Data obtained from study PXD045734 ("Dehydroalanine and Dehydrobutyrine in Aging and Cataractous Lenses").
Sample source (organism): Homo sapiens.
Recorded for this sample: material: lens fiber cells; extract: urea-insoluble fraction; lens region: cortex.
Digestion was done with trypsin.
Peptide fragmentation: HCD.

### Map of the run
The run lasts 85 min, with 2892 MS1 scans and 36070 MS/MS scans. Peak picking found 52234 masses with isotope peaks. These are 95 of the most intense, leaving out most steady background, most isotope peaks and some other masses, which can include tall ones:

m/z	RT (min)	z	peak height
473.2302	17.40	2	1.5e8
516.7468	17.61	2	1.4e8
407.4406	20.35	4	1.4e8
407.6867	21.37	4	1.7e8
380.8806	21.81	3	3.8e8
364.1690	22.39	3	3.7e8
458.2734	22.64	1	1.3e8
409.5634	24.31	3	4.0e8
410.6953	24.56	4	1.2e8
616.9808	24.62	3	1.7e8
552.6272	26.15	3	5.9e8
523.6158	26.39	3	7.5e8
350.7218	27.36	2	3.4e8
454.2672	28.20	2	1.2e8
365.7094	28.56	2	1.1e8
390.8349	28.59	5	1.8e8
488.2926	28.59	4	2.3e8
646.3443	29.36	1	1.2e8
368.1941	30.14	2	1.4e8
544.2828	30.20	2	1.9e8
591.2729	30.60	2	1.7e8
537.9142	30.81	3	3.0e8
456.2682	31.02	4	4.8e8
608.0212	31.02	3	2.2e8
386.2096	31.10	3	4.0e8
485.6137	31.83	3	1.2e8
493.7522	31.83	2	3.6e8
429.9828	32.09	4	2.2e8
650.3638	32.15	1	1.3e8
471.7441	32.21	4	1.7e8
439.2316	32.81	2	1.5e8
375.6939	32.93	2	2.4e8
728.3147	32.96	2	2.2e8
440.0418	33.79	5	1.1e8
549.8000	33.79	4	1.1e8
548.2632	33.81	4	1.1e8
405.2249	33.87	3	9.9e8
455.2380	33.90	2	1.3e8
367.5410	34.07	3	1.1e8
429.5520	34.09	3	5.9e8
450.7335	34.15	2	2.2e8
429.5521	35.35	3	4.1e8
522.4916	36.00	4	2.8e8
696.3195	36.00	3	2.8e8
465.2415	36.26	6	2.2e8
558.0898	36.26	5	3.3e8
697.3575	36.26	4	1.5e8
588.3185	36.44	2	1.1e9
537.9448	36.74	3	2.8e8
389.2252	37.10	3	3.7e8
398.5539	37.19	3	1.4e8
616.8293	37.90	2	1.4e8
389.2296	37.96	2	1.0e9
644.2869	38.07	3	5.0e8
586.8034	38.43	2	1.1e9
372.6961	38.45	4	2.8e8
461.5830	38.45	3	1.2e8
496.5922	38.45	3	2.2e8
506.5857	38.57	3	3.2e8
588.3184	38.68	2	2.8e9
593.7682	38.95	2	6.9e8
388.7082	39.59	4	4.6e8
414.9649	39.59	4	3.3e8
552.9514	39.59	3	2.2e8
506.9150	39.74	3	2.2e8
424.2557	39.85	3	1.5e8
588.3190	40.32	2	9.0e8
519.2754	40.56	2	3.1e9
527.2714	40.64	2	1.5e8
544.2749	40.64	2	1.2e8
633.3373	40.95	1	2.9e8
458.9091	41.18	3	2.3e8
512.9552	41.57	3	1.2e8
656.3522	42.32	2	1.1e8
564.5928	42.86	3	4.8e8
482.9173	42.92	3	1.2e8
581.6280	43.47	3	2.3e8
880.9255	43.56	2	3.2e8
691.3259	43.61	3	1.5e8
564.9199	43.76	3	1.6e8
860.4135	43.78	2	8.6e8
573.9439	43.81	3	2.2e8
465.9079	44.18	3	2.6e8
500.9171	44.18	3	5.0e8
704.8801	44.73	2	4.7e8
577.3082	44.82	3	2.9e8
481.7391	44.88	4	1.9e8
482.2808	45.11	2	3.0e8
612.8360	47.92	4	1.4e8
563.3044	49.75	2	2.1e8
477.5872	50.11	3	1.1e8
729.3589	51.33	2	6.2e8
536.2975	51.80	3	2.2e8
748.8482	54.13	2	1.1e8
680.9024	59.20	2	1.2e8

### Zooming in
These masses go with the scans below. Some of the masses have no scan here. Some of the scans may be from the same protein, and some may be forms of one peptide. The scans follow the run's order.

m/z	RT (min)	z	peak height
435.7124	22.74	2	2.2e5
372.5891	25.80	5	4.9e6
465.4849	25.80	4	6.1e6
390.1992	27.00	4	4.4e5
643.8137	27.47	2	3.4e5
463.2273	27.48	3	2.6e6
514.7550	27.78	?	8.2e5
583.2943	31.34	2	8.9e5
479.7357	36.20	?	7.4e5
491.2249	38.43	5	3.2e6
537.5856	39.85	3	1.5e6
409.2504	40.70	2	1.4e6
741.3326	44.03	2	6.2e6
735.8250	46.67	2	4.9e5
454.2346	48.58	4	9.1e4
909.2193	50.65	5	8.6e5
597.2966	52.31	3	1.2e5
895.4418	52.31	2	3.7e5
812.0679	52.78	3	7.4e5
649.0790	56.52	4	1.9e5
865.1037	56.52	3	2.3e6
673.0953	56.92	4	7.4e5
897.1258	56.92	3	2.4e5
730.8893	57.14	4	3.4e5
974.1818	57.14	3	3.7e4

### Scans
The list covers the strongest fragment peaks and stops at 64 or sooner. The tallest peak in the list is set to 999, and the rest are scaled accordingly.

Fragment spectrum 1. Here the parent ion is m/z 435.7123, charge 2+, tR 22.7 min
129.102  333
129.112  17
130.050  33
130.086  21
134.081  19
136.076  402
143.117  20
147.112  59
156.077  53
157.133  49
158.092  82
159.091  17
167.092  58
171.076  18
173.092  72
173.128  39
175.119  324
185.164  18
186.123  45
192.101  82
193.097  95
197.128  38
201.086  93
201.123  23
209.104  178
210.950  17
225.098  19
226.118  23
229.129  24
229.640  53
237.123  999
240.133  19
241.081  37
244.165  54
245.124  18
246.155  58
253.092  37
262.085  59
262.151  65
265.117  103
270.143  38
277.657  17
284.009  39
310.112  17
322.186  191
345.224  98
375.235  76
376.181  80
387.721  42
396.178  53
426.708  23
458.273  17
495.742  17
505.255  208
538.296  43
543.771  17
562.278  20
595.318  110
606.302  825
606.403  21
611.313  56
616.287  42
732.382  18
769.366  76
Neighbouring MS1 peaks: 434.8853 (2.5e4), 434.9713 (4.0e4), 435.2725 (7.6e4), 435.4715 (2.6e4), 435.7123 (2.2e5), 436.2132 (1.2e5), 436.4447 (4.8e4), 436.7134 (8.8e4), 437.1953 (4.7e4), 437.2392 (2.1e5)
Annotated peaks:
129.112,immonium R
136.076,immonium Y
158.092,y(1)-NH3
175.119,y(1)
229.129,y(2)-NH3
237.123,a(2)
246.155,y(2)
262.085,internal TC[Carbamidomethyl]
265.117,b(2)
345.224,y(3)
376.181,y(6)-H2O++
426.708,p-H2O++
505.255,y(4)
606.302,y(5)
769.366,y(6)
Rank 1: TYTC[Carbamidomethyl]VAR - 0.99
Protein: Neuronal cell adhesion molecule (NRCAM, Q92823)

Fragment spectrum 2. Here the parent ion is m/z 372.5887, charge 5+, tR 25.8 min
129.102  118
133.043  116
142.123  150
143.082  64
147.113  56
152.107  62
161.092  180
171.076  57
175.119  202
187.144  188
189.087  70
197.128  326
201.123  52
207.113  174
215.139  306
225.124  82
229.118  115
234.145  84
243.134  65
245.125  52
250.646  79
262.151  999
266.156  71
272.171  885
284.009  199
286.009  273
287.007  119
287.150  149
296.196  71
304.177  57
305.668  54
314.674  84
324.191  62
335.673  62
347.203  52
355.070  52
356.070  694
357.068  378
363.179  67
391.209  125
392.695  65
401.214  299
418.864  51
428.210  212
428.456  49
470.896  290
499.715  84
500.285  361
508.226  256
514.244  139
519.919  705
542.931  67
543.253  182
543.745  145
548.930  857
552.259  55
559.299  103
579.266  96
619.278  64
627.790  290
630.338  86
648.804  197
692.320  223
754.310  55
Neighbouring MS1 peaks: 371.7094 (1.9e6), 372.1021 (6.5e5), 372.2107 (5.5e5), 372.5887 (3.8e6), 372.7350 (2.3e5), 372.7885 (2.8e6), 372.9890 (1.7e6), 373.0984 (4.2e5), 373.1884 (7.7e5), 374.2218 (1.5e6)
Annotated peaks:
133.043,immonium C(cam)
143.082,internal AA
161.092,internal TS-CO
171.076,internal TS-H2O
175.119,y(1)
187.144,a(2)
189.087,internal TS
197.128,b(2)-H2O
215.139,b(2)
245.125,y(2)-NH3
262.151,y(2)
304.177,internal FR
335.673,y(5)++
391.209,internal SFR
392.695,y(6)++
418.864,y(11)+++
428.210,y(7)++
470.896,y(12)+++
499.715,y(8)-NH3++
508.226,y(8)++
519.919,y(13)+++
543.745,y(9)++
548.930,y(14)+++
579.266,y(10)++
619.278,y(11)-NH3++
627.790,y(11)++
Rank 1: LTSFRPAAC[Carbamidomethyl]ANHRDSR - 0.99
Protein: Beta-crystallin A4 (CRYBA4, P53673)

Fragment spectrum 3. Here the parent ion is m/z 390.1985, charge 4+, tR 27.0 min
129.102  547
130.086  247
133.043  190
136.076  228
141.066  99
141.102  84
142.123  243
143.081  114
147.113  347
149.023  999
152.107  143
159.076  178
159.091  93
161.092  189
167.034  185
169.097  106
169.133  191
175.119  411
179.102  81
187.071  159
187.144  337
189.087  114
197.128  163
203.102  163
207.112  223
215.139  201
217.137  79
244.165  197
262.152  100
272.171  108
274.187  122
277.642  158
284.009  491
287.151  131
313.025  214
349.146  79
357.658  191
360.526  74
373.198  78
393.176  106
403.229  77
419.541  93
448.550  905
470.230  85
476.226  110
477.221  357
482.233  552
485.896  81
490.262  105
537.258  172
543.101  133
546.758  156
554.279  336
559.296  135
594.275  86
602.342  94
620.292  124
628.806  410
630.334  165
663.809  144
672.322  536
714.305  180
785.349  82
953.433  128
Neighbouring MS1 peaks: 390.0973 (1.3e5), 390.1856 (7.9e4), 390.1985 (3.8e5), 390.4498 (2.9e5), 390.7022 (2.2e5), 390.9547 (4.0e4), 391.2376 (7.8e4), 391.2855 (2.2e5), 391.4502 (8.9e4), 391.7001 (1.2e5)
Against scan 2, this peptide measures about 301.14 Da lighter. Recurring here: that scan's b(2) and y(1). Moved by the same mass, divided by the ion's charge: that scan's y(7)++ to 277.642 (y(4)++ here), y(8)++ to 357.658 (y(5)++ here), y(9)++ to 393.176 (y(6)++ here), y(11)++ to 477.221 (y(8)++ here), y(13)+++ to 419.541 (y(10)+++ here).
Annotated peaks:
133.043,immonium C(cam)
141.102,internal PA-CO
143.081,internal AA
161.092,internal TS-CO
169.097,internal PA
175.119,y(1)
187.144,a(2)
189.087,internal TS
197.128,b(2)-H2O
215.139,b(2)
277.642,y(4)++
349.146,y(5)-NH3++
357.658,y(5)++
393.176,y(6)++
419.541,y(10)+++
448.550,y(11)+++
477.221,y(8)++
482.233,y(12)+++
546.758,y(9)-NH3++
554.279,y(4)
620.292,y(10)-NH3++
628.806,y(10)++
663.809,y(11)-NH3++
672.322,y(11)++
714.305,y(5)
785.349,y(6)
953.433,y(8)
Rank 1: LTSFRPAAC[Carbamidomethyl]ANH[Carbamidomethyl]R - 0.70 / something else - 0.30
Protein: Beta-crystallin A4 (CRYBA4, P53673), if the peptide is right

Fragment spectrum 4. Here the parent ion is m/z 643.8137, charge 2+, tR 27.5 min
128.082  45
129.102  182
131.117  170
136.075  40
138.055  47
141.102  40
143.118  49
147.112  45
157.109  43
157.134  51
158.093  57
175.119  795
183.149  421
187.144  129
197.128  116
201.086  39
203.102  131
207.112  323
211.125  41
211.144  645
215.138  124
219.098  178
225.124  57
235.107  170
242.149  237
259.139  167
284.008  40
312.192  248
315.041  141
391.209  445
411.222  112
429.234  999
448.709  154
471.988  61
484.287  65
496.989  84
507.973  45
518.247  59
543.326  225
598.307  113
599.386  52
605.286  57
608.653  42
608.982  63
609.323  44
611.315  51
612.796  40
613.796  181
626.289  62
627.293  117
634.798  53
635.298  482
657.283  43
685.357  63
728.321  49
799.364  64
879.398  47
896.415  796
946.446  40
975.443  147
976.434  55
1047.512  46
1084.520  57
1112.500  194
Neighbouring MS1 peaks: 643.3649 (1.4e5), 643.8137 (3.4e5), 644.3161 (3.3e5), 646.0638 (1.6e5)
Annotated peaks:
157.109,y(1)-H2O
158.093,y(1)-NH3
175.119,y(1)
207.112,a(2)
235.107,b(2)
391.209,b(3)
448.709,y(8)++
518.247,y(9)-NH3++
634.798,p-H2O++
635.298,p-NH3++
657.283,y(5)
728.321,y(6)
799.364,y(7)
879.398,y(8)-NH3
896.415,y(8)
975.443,b(9)
1112.500,b(10)
Rank 1: SFRPAAC[Carbamidomethyl]ANHR - 0.99
Protein: Beta-crystallin A4 (CRYBA4, P53673)

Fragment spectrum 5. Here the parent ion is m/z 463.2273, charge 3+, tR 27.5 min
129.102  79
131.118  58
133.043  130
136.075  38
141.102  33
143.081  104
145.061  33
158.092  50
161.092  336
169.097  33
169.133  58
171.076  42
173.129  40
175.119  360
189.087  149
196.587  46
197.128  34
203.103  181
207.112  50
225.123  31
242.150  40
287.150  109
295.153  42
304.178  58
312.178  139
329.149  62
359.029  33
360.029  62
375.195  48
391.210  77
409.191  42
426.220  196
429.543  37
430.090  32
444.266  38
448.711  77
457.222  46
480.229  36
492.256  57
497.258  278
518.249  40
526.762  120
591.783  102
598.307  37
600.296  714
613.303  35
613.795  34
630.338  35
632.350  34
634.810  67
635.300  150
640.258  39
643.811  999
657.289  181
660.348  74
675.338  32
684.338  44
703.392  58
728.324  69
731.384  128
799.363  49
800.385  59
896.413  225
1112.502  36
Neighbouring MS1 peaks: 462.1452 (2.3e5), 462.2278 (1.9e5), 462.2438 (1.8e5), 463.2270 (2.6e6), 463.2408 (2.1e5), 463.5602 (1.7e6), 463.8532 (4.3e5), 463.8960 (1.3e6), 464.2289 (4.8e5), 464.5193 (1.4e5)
Against scan 4, this peptide measures about 101.05 Da heavier. The peaks in common include scan 4's y(1), y(5), y(6), y(7), y(8) and y(8)++. Shifted by that mass: scan 4's b(3) to 492.256 (b(4) here).
Annotated peaks:
133.043,immonium C(cam)
141.102,internal PA-CO
143.081,internal AA
158.092,y(1)-NH3
161.092,a(2)
169.097,internal PA
171.076,b(2)-H2O
175.119,y(1)
189.087,b(2)
304.178,internal FR
312.178,y(2)
329.149,y(5)++
391.210,internal SFR
409.191,y(3)-NH3
426.220,y(3)
429.543,y(11)+++
448.711,y(8)++
457.222,p-H2O+++
480.229,y(4)-NH3
492.256,b(4)
497.258,y(4)
518.249,y(9)-NH3++
526.762,y(9)++
591.783,y(10)-NH3++
600.296,y(10)++
632.350,a(6)
634.810,y(11)-H2O++
635.300,y(11)-NH3++
640.258,y(5)-NH3
643.811,y(11)++
657.289,y(5)
660.348,b(6)
703.392,a(7)
728.324,y(6)
731.384,b(7)
799.363,y(7)
896.413,y(8)
Rank 1: TSFRPAAC[Carbamidomethyl]ANHR - 0.99
Protein: Beta-crystallin A4 (CRYBA4, P53673)

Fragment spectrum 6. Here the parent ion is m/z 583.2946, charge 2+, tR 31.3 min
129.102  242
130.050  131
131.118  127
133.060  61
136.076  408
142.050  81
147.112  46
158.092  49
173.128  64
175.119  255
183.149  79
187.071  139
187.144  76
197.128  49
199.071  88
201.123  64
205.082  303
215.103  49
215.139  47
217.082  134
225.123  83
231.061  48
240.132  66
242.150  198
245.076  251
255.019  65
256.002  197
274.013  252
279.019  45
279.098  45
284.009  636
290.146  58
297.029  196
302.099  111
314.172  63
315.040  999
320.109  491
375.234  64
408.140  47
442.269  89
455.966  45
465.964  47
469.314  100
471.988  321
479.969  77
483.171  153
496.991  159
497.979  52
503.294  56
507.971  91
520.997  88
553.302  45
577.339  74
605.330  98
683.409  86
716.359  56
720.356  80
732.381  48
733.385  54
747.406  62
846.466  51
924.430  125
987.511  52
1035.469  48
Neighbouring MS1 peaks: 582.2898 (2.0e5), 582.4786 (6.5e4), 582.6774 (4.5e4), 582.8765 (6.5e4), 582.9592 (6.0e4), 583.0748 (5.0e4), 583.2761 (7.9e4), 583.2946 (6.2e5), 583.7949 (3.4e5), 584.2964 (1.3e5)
Annotated peaks:
136.076,immonium Y
187.071,y(2)-H2O
205.082,y(2)
225.123,b(2)-NH3
242.150,b(2)
302.099,y(3)-H2O
314.172,internal VDV
320.109,y(3)
408.140,internal YDE
442.269,internal KVDV
469.314,b(4)
483.171,y(4)
683.409,b(6)
846.466,b(7)
924.430,y(8)
1035.469,y(9)-NH3
Rank 1: IQKVDVYDEG - 0.99
Protein: Limbic system-associated membrane protein (LSAMP, Q13449)

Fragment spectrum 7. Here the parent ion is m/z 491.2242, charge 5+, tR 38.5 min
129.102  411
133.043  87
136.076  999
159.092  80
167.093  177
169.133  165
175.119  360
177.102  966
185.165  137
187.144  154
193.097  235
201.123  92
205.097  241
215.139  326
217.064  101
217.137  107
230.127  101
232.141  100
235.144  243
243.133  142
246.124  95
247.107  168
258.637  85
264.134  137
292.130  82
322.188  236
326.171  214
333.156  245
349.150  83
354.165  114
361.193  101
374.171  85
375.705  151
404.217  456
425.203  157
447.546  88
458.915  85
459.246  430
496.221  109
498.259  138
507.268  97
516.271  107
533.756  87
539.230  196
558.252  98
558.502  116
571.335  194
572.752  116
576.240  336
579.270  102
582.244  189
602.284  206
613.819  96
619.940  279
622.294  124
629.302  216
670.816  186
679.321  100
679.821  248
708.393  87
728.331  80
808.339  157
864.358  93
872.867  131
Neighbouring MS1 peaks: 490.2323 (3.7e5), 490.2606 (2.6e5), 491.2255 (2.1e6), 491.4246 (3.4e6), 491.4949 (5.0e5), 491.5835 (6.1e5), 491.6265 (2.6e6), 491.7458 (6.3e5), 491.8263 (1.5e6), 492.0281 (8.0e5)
Annotated peaks:
133.043,immonium C(cam)
136.076,immonium Y
175.119,y(1)
177.102,a(2)
205.097,b(2)
215.139,internal LE-CO
230.127,y(3)++
243.133,internal LE
264.134,internal QY-CO
292.130,internal QY
322.188,y(2)
333.156,b(3)
404.217,y(5)++
447.546,y(10)+++
459.246,y(3)
496.221,b(4)
533.756,y(8)++
539.230,y(12)+++
582.244,y(13)+++
602.284,y(9)++
619.940,y(14)+++
670.816,y(10)++
728.331,y(11)++
808.339,y(12)++
864.358,y(13)-NH3++
872.867,y(13)++
Rank 1: GFQYVLEC[Carbamidomethyl]DHHSGDYK[Carbamidomethyl]HFR - 0.35 / GFQYVLEC[Carbamidomethyl]DHHSGDYKH[Carbamidomethyl]FR - 0.20 / GFQYVLEC[Carbamidomethyl]DHHSGD[Carbamidomethyl]YKHFR - 0.10 / something else - 0.35
Same sequence; the site is what is uncertain.
Protein: Beta-crystallin A4 (CRYBA4, P53673), if the peptide is right

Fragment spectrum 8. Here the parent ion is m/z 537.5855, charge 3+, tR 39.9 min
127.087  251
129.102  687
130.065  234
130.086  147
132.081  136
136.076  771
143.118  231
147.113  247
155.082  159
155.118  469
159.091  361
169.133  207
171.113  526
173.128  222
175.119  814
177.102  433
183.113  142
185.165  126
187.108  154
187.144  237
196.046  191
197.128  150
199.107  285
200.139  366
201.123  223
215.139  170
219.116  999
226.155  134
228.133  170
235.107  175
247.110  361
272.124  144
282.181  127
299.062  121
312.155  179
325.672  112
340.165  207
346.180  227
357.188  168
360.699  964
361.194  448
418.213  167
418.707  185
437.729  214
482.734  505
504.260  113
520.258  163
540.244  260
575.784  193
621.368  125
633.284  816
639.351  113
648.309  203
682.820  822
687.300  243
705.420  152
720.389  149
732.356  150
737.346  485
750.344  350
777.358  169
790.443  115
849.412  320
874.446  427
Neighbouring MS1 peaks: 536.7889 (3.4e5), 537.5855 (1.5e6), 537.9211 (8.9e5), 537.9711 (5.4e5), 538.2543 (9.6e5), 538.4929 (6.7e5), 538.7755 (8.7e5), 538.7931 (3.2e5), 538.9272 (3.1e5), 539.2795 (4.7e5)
Annotated peaks:
159.091,immonium W
175.119,y(1)
183.113,b(2)-CH4SO
219.116,a(2)
247.110,b(2)
282.181,b(3)-CH4SO
346.180,b(3)
360.699,y(6)++
418.213,y(7)++
482.734,y(8)++
540.244,y(9)++
633.284,y(10)++
682.820,y(11)++
720.389,y(6)
732.356,y(12)++
Rank 1: M[Oxidation]VVWDEDGFQGRR - 0.99
Protein: Beta-crystallin A4 (CRYBA4, P53673)

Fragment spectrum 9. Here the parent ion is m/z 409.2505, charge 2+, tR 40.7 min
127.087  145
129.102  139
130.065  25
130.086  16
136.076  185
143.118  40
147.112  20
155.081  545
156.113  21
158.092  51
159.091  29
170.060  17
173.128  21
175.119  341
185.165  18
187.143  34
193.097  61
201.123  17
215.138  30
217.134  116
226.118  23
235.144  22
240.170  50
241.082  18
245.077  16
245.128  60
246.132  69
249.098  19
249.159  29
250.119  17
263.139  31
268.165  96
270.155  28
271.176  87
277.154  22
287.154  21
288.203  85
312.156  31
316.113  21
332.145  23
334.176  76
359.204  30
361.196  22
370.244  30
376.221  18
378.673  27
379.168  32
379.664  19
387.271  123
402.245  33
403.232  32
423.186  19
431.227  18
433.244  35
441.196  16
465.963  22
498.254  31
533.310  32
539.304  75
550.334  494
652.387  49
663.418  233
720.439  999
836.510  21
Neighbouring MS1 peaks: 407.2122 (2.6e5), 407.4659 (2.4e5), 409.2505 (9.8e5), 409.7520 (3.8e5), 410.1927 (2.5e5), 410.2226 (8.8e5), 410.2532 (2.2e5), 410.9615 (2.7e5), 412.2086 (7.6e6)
Annotated peaks:
127.087,a(2)
136.076,immonium Y
155.081,b(2)
158.092,y(1)-NH3
175.119,y(1)
235.144,internal YV-CO
240.170,a(3)
249.159,internal IY-CO
263.139,internal YV
268.165,b(3)
271.176,y(2)-NH3
277.154,internal IY
288.203,y(2)
334.176,internal GIY
370.244,y(3)-NH3
376.221,internal IYV
387.271,y(3)
403.232,a(4)
431.227,b(4)
433.244,internal GIYV
533.310,y(4)-NH3
550.334,y(4)
663.418,y(5)
720.439,y(6)
Rank 1: PGIYVLR - 0.99
Protein: SEC14-like protein 2 (SEC14L2, O76054)

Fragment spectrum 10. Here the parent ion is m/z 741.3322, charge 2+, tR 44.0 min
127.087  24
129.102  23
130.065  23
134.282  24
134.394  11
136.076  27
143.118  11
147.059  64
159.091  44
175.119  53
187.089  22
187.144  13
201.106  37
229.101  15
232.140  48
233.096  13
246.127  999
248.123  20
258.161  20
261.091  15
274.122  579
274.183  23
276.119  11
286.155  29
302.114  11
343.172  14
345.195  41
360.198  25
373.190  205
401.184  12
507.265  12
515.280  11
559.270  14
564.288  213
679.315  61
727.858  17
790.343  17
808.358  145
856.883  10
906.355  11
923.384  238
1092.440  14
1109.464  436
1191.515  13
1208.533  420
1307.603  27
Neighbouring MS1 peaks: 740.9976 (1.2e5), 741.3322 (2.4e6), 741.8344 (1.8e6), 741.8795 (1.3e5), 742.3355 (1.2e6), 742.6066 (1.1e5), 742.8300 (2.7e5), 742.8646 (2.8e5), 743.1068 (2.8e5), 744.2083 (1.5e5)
Annotated peaks:
147.059,a(1)
159.091,immonium W
175.119,y(1)
232.140,y(2)
246.127,a(2)
258.161,internal VW-CO
274.122,b(2)
286.155,internal VW
302.114,internal WD
343.172,y(3)-NH3
345.195,a(3)
360.198,y(3)
373.190,b(3)
401.184,internal VWD
507.265,y(4)
559.270,b(4)
564.288,y(5)
679.315,y(6)
790.343,y(7)-H2O
808.358,y(7)
906.355,y(8)-NH3
923.384,y(8)
1092.440,y(9)-NH3
1109.464,y(9)
1191.515,y(10)-NH3
1208.533,y(10)
1307.603,y(11)
Rank 1: [Carbamyl]-MVVWDEDGFQGR - 0.85 / something else - 0.15
Protein: Beta-crystallin A4 (CRYBA4, P53673)

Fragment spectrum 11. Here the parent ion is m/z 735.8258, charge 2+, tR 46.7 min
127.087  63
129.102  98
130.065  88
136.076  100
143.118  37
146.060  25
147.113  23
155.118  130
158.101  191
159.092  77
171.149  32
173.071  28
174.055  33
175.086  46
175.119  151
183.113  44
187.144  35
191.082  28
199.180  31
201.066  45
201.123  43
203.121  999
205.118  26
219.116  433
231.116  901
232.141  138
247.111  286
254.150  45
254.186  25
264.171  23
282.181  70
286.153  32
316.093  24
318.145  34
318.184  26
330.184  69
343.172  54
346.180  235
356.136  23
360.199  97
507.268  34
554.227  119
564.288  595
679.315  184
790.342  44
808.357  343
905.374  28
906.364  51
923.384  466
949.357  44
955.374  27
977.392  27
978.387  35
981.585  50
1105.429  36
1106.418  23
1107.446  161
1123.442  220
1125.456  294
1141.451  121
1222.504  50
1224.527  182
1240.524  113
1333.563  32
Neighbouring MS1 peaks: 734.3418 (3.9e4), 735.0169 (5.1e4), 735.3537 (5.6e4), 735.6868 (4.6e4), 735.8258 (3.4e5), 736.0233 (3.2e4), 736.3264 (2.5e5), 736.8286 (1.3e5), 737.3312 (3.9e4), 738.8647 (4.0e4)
Against scan 10, the neutral mass is about 11.01 Da lighter. The peaks in common include scan 10's y(1), y(2), y(3), y(4), y(5), y(6), y(7) and y(8).
Annotated peaks:
159.092,immonium W
175.119,y(1)
203.121,a(2)
231.116,b(2)
232.141,y(2)
318.145,internal VW[Dioxidation]
330.184,b(3)
343.172,y(3)-NH3
360.199,y(3)
507.268,y(4)
564.288,y(5)
679.315,y(6)
790.342,y(7)-H2O
808.357,y(7)
905.374,y(8)-H2O
906.364,y(8)-NH3
923.384,y(8)
1123.442,y(9)-H2O
1141.451,y(9)
1222.504,y(10)-H2O
1240.524,y(10)
Rank 1: MVVW[Dioxidation]DEDGFQGR - 0.90
Protein: Beta-crystallin A4 (CRYBA4, P53673)

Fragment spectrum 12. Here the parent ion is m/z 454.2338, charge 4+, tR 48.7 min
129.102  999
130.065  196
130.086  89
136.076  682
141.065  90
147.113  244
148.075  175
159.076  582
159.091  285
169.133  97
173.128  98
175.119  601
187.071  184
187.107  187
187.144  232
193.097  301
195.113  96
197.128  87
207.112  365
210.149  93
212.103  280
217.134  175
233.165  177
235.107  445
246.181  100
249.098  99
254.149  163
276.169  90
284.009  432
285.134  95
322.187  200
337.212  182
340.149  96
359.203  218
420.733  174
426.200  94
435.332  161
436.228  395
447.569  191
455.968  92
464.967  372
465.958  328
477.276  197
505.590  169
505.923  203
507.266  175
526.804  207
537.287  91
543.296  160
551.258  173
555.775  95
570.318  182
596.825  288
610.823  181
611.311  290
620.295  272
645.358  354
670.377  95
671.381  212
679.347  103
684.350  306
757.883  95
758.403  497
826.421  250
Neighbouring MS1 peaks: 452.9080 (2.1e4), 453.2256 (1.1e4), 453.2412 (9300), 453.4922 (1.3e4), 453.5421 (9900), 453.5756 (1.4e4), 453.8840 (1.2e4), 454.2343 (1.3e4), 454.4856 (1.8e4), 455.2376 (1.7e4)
Annotated peaks:
159.076,a(2)
175.119,y(1)
187.071,b(2)
436.228,y(3)
505.590,y(11)+++
505.923,y(11)+++ 13C
551.258,y(4)
555.775,y(8)++
620.295,y(9)++
679.347,y(5)
684.350,y(10)++
757.883,y(11)++
826.421,y(6)
Rank 1: DAIFKQ[Deamidated]FHFKDFNR - 0.98
Protein: Pterin-4-alpha-carbinolamine dehydratase (PCBD1, P61457)

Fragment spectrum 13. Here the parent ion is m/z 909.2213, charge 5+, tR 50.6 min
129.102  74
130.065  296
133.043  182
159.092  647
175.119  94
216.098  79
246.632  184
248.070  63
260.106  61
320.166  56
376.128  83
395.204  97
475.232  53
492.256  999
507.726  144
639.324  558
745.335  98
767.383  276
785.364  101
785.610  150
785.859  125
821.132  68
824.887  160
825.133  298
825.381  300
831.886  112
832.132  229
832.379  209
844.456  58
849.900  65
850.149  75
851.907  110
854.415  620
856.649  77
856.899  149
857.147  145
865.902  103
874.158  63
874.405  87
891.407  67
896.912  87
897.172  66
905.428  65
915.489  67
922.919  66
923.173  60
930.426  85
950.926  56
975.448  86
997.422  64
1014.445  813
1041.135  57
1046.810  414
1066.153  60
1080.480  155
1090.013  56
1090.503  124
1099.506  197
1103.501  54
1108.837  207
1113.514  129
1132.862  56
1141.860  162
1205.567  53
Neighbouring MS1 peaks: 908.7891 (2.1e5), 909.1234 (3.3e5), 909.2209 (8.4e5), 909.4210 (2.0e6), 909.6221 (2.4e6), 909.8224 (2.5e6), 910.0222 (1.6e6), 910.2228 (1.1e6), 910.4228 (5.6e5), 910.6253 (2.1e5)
Annotated peaks:
133.043,immonium C(cam)
159.092,immonium W
175.119,y(1)
216.098,internal SQ
246.632,y(4)++
248.070,internal C[Carbamidomethyl]S
260.106,internal AM[Carbamidomethyl]
320.166,y(5)++
376.128,internal C[Carbamidomethyl]SQ
395.204,y(3)
475.232,y(4)-NH3
492.256,y(4)
507.726,y(8)++
639.324,y(5)
745.335,b(7)
767.383,y(6)
825.381,b(15)++
854.415,y(7)
997.422,y(8)-NH3
1014.445,y(8)
1113.514,y(9)
1205.567,b(11)
Rank 1: KGELSDDYPSLQAM[Carbamidomethyl]GWEGNEVGSFHVHSGAWVC[Carbamidomethyl]SQFPGYR - 0.15 / KGELSDDYPSLQAMGWEGNEVGSFHVH[Carbamidomethyl]SGAWVC[Carbamidomethyl]SQFPGYR - 0.10 / KGELSDDYPSLQAMGWEGNEVGSFH[Carbamidomethyl]VHSGAWVC[Carbamidomethyl]SQFPGYR - 0.10 / something else - 0.65
Same sequence; the site is what is uncertain.
Protein: Beta-crystallin A4 (CRYBA4, P53673), if the peptide is right

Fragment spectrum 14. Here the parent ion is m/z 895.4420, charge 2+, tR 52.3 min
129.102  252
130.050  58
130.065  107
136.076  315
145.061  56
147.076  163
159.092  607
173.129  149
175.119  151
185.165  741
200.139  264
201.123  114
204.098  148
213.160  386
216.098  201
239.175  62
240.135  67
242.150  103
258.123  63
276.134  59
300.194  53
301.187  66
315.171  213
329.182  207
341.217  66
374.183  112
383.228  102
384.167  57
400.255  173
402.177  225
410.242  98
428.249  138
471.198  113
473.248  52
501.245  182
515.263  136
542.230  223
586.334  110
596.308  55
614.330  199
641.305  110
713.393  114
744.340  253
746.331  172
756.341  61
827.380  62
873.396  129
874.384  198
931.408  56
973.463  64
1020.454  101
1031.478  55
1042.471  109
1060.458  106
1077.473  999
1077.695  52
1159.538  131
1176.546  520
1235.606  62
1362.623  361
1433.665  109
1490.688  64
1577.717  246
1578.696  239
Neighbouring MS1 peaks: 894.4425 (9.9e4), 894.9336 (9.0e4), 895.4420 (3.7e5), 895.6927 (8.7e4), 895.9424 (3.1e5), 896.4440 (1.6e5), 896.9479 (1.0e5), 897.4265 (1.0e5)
Annotated peaks:
130.050,y(1)-NH3
145.061,internal SG
147.076,y(1)
159.092,immonium W
173.129,internal LS-CO
185.165,a(2)
201.123,internal LS
204.098,y(2)
213.160,b(2)
216.098,internal SGA
258.123,internal AW
276.134,internal FQ
300.194,b(3)
329.182,internal LSGA
400.255,a(5)
402.177,internal SGAW
410.242,b(5)-H2O
428.249,b(5)
471.198,internal GFEH
586.334,a(6)
596.308,b(6)-H2O
614.330,b(6)
713.393,b(7)
744.340,y(7)
873.396,y(8)
1020.454,y(9)
1060.458,y(10)-NH3
1077.473,y(10)
1176.546,y(11)
1362.623,y(12)
1433.665,y(13)
1490.688,y(14)
1577.717,y(15)
Rank 1: VLSGAWVGFEHAGFQGQ - 0.99
Protein: Beta-crystallin A4 (CRYBA4, P53673)

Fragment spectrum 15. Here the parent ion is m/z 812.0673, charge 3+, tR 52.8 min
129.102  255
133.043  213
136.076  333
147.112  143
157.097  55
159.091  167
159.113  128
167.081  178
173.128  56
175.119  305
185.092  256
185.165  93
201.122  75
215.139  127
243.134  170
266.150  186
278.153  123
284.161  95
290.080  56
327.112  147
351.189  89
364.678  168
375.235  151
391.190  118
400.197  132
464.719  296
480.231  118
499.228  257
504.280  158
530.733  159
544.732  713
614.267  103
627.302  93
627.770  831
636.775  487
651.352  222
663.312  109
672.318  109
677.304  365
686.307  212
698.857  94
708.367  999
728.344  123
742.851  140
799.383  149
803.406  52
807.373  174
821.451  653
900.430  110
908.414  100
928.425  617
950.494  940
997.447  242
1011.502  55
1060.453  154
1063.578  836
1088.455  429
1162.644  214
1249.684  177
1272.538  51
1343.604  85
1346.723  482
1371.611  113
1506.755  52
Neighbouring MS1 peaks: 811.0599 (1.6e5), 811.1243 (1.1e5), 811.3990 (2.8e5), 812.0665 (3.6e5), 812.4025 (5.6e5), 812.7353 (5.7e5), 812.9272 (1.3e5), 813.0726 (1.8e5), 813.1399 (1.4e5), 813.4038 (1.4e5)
Annotated peaks:
133.043,immonium C(cam)
157.097,internal PS-CO
167.081,internal PS-H2O
173.128,internal TV-CO
175.119,y(1)
185.092,internal PS
201.122,internal TV
215.139,internal LE-CO
243.134,internal LE
266.150,internal PSV-H2O
284.161,internal PSV
290.080,internal EC[Carbamidomethyl]
351.189,b(2)
364.678,b(5)++
375.235,y(3)
391.190,b(6)-H2O++
400.197,b(6)++
464.719,b(7)++
480.231,b(3)
504.280,y(4)
544.732,b(8)++
627.302,b(4)
627.770,b(10)-H2O++
636.775,b(10)++
651.352,y(5)
677.304,b(11)-H2O++
686.307,b(11)++
708.367,y(6)
728.344,b(5)
742.851,b(12)++
799.383,b(6)
807.373,b(13)++
821.451,y(7)
900.430,a(7)
928.425,b(7)
950.494,y(8)
1063.578,y(9)
1088.455,b(8)
1162.644,y(10)
1249.684,y(11)
1272.538,b(10)
1346.723,y(12)
1371.611,b(11)
1506.755,y(13)
Rank 1: [Carbamidomethyl]-RHEFTAEC[Carbamidomethyl]PSVLELGFETVR - 0.55 / RH[Carbamidomethyl]EFTAEC[Carbamidomethyl]PSVLELGFETVR - 0.20 / something else - 0.25
Same sequence; the site is what is uncertain.
Protein: Beta-crystallin A4 (CRYBA4, P53673), if the peptide is right

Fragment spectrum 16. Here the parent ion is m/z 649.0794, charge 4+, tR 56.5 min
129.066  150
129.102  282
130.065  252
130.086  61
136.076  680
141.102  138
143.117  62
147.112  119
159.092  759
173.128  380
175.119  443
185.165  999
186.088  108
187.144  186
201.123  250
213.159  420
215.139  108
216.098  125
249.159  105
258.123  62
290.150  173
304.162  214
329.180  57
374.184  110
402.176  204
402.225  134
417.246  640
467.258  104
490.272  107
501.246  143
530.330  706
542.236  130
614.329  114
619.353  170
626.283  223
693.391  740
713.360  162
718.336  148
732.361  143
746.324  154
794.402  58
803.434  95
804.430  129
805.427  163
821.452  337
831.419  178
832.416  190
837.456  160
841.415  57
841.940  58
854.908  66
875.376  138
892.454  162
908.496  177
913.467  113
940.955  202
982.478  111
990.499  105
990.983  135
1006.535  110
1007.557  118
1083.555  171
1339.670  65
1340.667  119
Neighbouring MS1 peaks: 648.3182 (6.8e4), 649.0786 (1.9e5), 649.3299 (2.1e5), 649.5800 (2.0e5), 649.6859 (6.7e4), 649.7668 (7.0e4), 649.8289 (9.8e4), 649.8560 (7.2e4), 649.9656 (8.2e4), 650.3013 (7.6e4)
Annotated peaks:
129.066,internal GA
136.076,immonium Y
159.092,immonium W
173.128,internal LS-CO
175.119,y(1)
185.165,a(2)
186.088,internal GQ
201.123,internal LS
213.159,b(2)
216.098,internal SGA
258.123,internal AW
304.162,y(2)
329.180,internal LSGA
402.176,internal SGAW
402.225,y(6)-H2O++
417.246,y(3)
530.330,y(4)
614.329,b(6)
693.391,y(5)
803.434,y(6)-H2O
804.430,y(6)-NH3
821.452,y(6)
940.955,y(16)++
990.499,y(17)++
1006.535,y(8)
1339.670,y(11)
Rank 1: VLSGAWVGFEHAGFQ[Deamidated]GQQYILER - 0.95
Protein: Beta-crystallin A4 (CRYBA4, P53673)

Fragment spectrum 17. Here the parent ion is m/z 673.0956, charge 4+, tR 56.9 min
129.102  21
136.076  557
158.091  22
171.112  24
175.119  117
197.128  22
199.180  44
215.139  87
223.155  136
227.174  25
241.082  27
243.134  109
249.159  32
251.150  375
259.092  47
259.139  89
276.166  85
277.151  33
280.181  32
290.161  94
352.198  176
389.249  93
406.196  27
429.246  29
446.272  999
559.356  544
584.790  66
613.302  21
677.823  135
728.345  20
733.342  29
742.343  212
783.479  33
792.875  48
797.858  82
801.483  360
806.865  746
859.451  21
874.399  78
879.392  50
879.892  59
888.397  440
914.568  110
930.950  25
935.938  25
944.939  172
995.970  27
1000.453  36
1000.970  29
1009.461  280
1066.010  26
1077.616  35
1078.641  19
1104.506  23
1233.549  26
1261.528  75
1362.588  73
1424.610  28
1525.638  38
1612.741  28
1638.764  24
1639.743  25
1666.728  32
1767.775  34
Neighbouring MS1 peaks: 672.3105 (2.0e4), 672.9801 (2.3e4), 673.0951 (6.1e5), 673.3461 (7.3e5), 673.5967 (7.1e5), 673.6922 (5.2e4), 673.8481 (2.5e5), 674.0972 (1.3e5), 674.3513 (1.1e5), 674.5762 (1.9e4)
Annotated peaks:
136.076,immonium Y
158.091,y(1)-NH3
171.112,internal LG
175.119,y(1)
197.128,internal LT-H2O
199.180,internal IL-CO
215.139,internal LT
223.155,a(2)
227.174,internal IL
241.082,internal EE-H2O
243.134,internal LE
251.150,b(2)
259.092,internal EE
259.139,y(2)-NH3
276.166,y(2)
280.181,y(5)++
352.198,b(3)
389.249,y(3)
406.196,internal EYL
429.246,y(4)-NH3
446.272,y(4)
559.356,y(5)
584.790,b(10)++
613.302,b(11)++
677.823,b(12)++
733.342,b(13)-H2O++
742.343,b(13)++
783.479,y(7)-H2O
797.858,b(14)-H2O++
801.483,y(7)
806.865,b(14)++
879.392,b(15)-H2O++
879.892,b(15)-H2O++ 13C
888.397,b(15)++
914.568,y(8)
935.938,b(16)-H2O++
944.939,b(16)++
1000.453,b(17)-H2O++
1009.461,b(17)++
1066.010,b(18)++
Rank 1: HLTPTGREFEGEEEYLEILGITR - 0.99
Protein: Limbic system-associated membrane protein (LSAMP, Q13449)

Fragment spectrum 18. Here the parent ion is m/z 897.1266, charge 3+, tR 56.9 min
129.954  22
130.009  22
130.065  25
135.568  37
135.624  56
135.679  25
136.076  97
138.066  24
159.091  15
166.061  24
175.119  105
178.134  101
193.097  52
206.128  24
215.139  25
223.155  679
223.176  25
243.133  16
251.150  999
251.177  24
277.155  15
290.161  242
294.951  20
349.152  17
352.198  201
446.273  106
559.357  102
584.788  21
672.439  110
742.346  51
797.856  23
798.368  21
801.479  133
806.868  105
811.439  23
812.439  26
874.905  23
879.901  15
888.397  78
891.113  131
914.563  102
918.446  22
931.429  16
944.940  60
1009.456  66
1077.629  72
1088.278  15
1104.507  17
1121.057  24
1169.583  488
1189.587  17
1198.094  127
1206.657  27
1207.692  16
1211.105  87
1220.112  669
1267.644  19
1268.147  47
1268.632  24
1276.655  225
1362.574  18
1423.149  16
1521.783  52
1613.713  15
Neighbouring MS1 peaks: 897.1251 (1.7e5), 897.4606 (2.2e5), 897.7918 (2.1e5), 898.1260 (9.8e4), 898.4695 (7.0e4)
Same neutral mass as scan 17, in a different charge state and at about the same time. The peaks in common include scan 17's b(15)++, b(16)++, b(17)++, y(1), y(4), y(5), y(7) and y(8).
Annotated peaks:
136.076,immonium Y
175.119,y(1)
215.139,internal LT
223.155,a(2)
243.133,internal LE
251.150,b(2)
277.155,internal YL
352.198,b(3)
446.273,y(4)
559.357,y(5)
584.788,b(10)++
672.439,y(6)
742.346,b(13)++
797.856,b(14)-H2O++
801.479,y(7)
806.868,b(14)++
888.397,b(15)++
891.113,p-H2O+++
914.563,y(8)
944.940,b(16)++
1009.456,b(17)++
1077.629,y(9)
1121.057,y(19)++
1169.583,y(20)++
1211.105,y(21)-H2O++
1220.112,y(21)++
1267.644,y(22)-H2O++
1268.147,y(22)-NH3++
1276.655,y(22)++
1521.783,y(13)
Rank 1: HLTPTGREFEGEEEYLEILGITR - 0.99
Protein: Limbic system-associated membrane protein (LSAMP, Q13449)

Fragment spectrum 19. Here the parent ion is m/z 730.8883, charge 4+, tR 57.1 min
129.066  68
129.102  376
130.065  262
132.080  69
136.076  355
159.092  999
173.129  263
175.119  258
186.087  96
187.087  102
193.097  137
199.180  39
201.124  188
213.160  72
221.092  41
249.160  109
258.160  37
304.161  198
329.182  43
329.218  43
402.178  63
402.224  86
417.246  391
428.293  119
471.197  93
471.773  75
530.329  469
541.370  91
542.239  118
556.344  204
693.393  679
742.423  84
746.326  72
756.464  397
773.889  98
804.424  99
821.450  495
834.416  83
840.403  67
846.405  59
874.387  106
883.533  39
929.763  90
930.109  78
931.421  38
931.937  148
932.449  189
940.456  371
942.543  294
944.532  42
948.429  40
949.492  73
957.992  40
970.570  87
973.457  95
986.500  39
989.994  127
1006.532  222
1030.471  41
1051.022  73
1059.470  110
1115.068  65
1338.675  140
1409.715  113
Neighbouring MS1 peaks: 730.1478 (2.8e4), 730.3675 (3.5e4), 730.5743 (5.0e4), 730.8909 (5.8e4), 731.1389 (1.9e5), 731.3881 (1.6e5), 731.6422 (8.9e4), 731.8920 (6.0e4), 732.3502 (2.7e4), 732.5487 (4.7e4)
Against scan 16, this peptide measures about 327.24 Da heavier. Recurring here: that scan's y(1), y(2), y(3), y(4), y(5), y(6) and y(8).
Annotated peaks:
129.066,internal GA
136.076,immonium Y
159.092,immonium W
173.129,a(2)
175.119,y(1)
186.087,internal QG
201.124,b(2)
213.160,internal VL
304.161,y(2)
329.182,internal LSGA
329.218,b(3)
402.178,internal SGAW
402.224,y(6)-H2O++
417.246,y(3)
428.293,b(4)
471.197,internal GFEH
471.773,b(9)++
530.329,y(4)
541.370,b(5)
693.393,y(5)
756.464,b(8)
773.889,y(13)++
804.424,y(6)-NH3
821.450,y(6)
931.937,y(16)-NH3++
940.456,y(16)++
942.543,b(9)
957.992,b(18)++
986.500,b(19)++
989.994,y(17)++
1006.532,y(8)
1338.675,y(11)
1409.715,y(12)
Rank 1: SLKVLSGAWVGFEHAGFQGQQYILER - 0.99
Protein: Beta-crystallin A4 (CRYBA4, P53673)

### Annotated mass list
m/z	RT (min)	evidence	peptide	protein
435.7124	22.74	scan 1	TYTC[Carbamidomethyl]VAR	NRCAM
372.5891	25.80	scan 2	LTSFRPAAC[Carbamidomethyl]ANHRDSR	CRYBA4
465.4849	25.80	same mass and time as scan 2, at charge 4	LTSFRPAAC[Carbamidomethyl]ANHRDSR	CRYBA4
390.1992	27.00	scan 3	LTSFRPAAC[Carbamidomethyl]ANH[Carbamidomethyl]R (uncertain)	CRYBA4, if the peptide is right
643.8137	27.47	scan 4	SFRPAAC[Carbamidomethyl]ANHR	CRYBA4
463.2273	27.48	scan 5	TSFRPAAC[Carbamidomethyl]ANHR	CRYBA4
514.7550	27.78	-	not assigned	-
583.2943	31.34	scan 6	IQKVDVYDEG	LSAMP
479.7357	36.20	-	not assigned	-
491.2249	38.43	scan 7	GFQYVLEC[Carbamidomethyl]DHHSGDYK[Carbamidomethyl]HFR (only a guess)	CRYBA4, if the peptide is right
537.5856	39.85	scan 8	M[Oxidation]VVWDEDGFQGRR	CRYBA4
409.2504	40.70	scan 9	PGIYVLR	SEC14L2
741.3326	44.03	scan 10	[Carbamyl]-MVVWDEDGFQGR	CRYBA4
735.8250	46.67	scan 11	MVVW[Dioxidation]DEDGFQGR	CRYBA4
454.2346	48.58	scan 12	DAIFKQ[Deamidated]FHFKDFNR	PCBD1
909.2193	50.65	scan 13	KGELSDDYPSLQAM[Carbamidomethyl]GWEGNEVGSFHVHSGAWVC[Carbamidomethyl]SQFPGYR (only a guess)	CRYBA4, if the peptide is right
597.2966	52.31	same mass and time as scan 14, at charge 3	VLSGAWVGFEHAGFQGQ	CRYBA4
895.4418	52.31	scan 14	VLSGAWVGFEHAGFQGQ	CRYBA4
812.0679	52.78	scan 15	[Carbamidomethyl]-RHEFTAEC[Carbamidomethyl]PSVLELGFETVR (uncertain)	CRYBA4, if the peptide is right
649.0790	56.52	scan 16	VLSGAWVGFEHAGFQ[Deamidated]GQQYILER	CRYBA4
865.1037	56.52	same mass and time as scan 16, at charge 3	VLSGAWVGFEHAGFQ[Deamidated]GQQYILER	CRYBA4
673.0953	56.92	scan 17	HLTPTGREFEGEEEYLEILGITR	LSAMP
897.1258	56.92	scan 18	HLTPTGREFEGEEEYLEILGITR	LSAMP
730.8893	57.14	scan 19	SLKVLSGAWVGFEHAGFQGQQYILER	CRYBA4
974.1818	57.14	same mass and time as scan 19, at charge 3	SLKVLSGAWVGFEHAGFQGQQYILER	CRYBA4

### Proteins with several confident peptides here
- Scans 2, 4, 5, 8, 10, 11, 14, 16 and 19: 8 peptides of Beta-crystallin A4 (CRYBA4, P53673). These scans cover residues 14-26, 46-71 and 91-106 of its 196 residues. Scans 3, 7, 13 and 15 may belong here too.
- Scans 6, 17 and 18: 2 peptides of Limbic system-associated membrane protein (LSAMP, Q13449). These scans cover residues 98-107 and 167-189 of its 338 residues.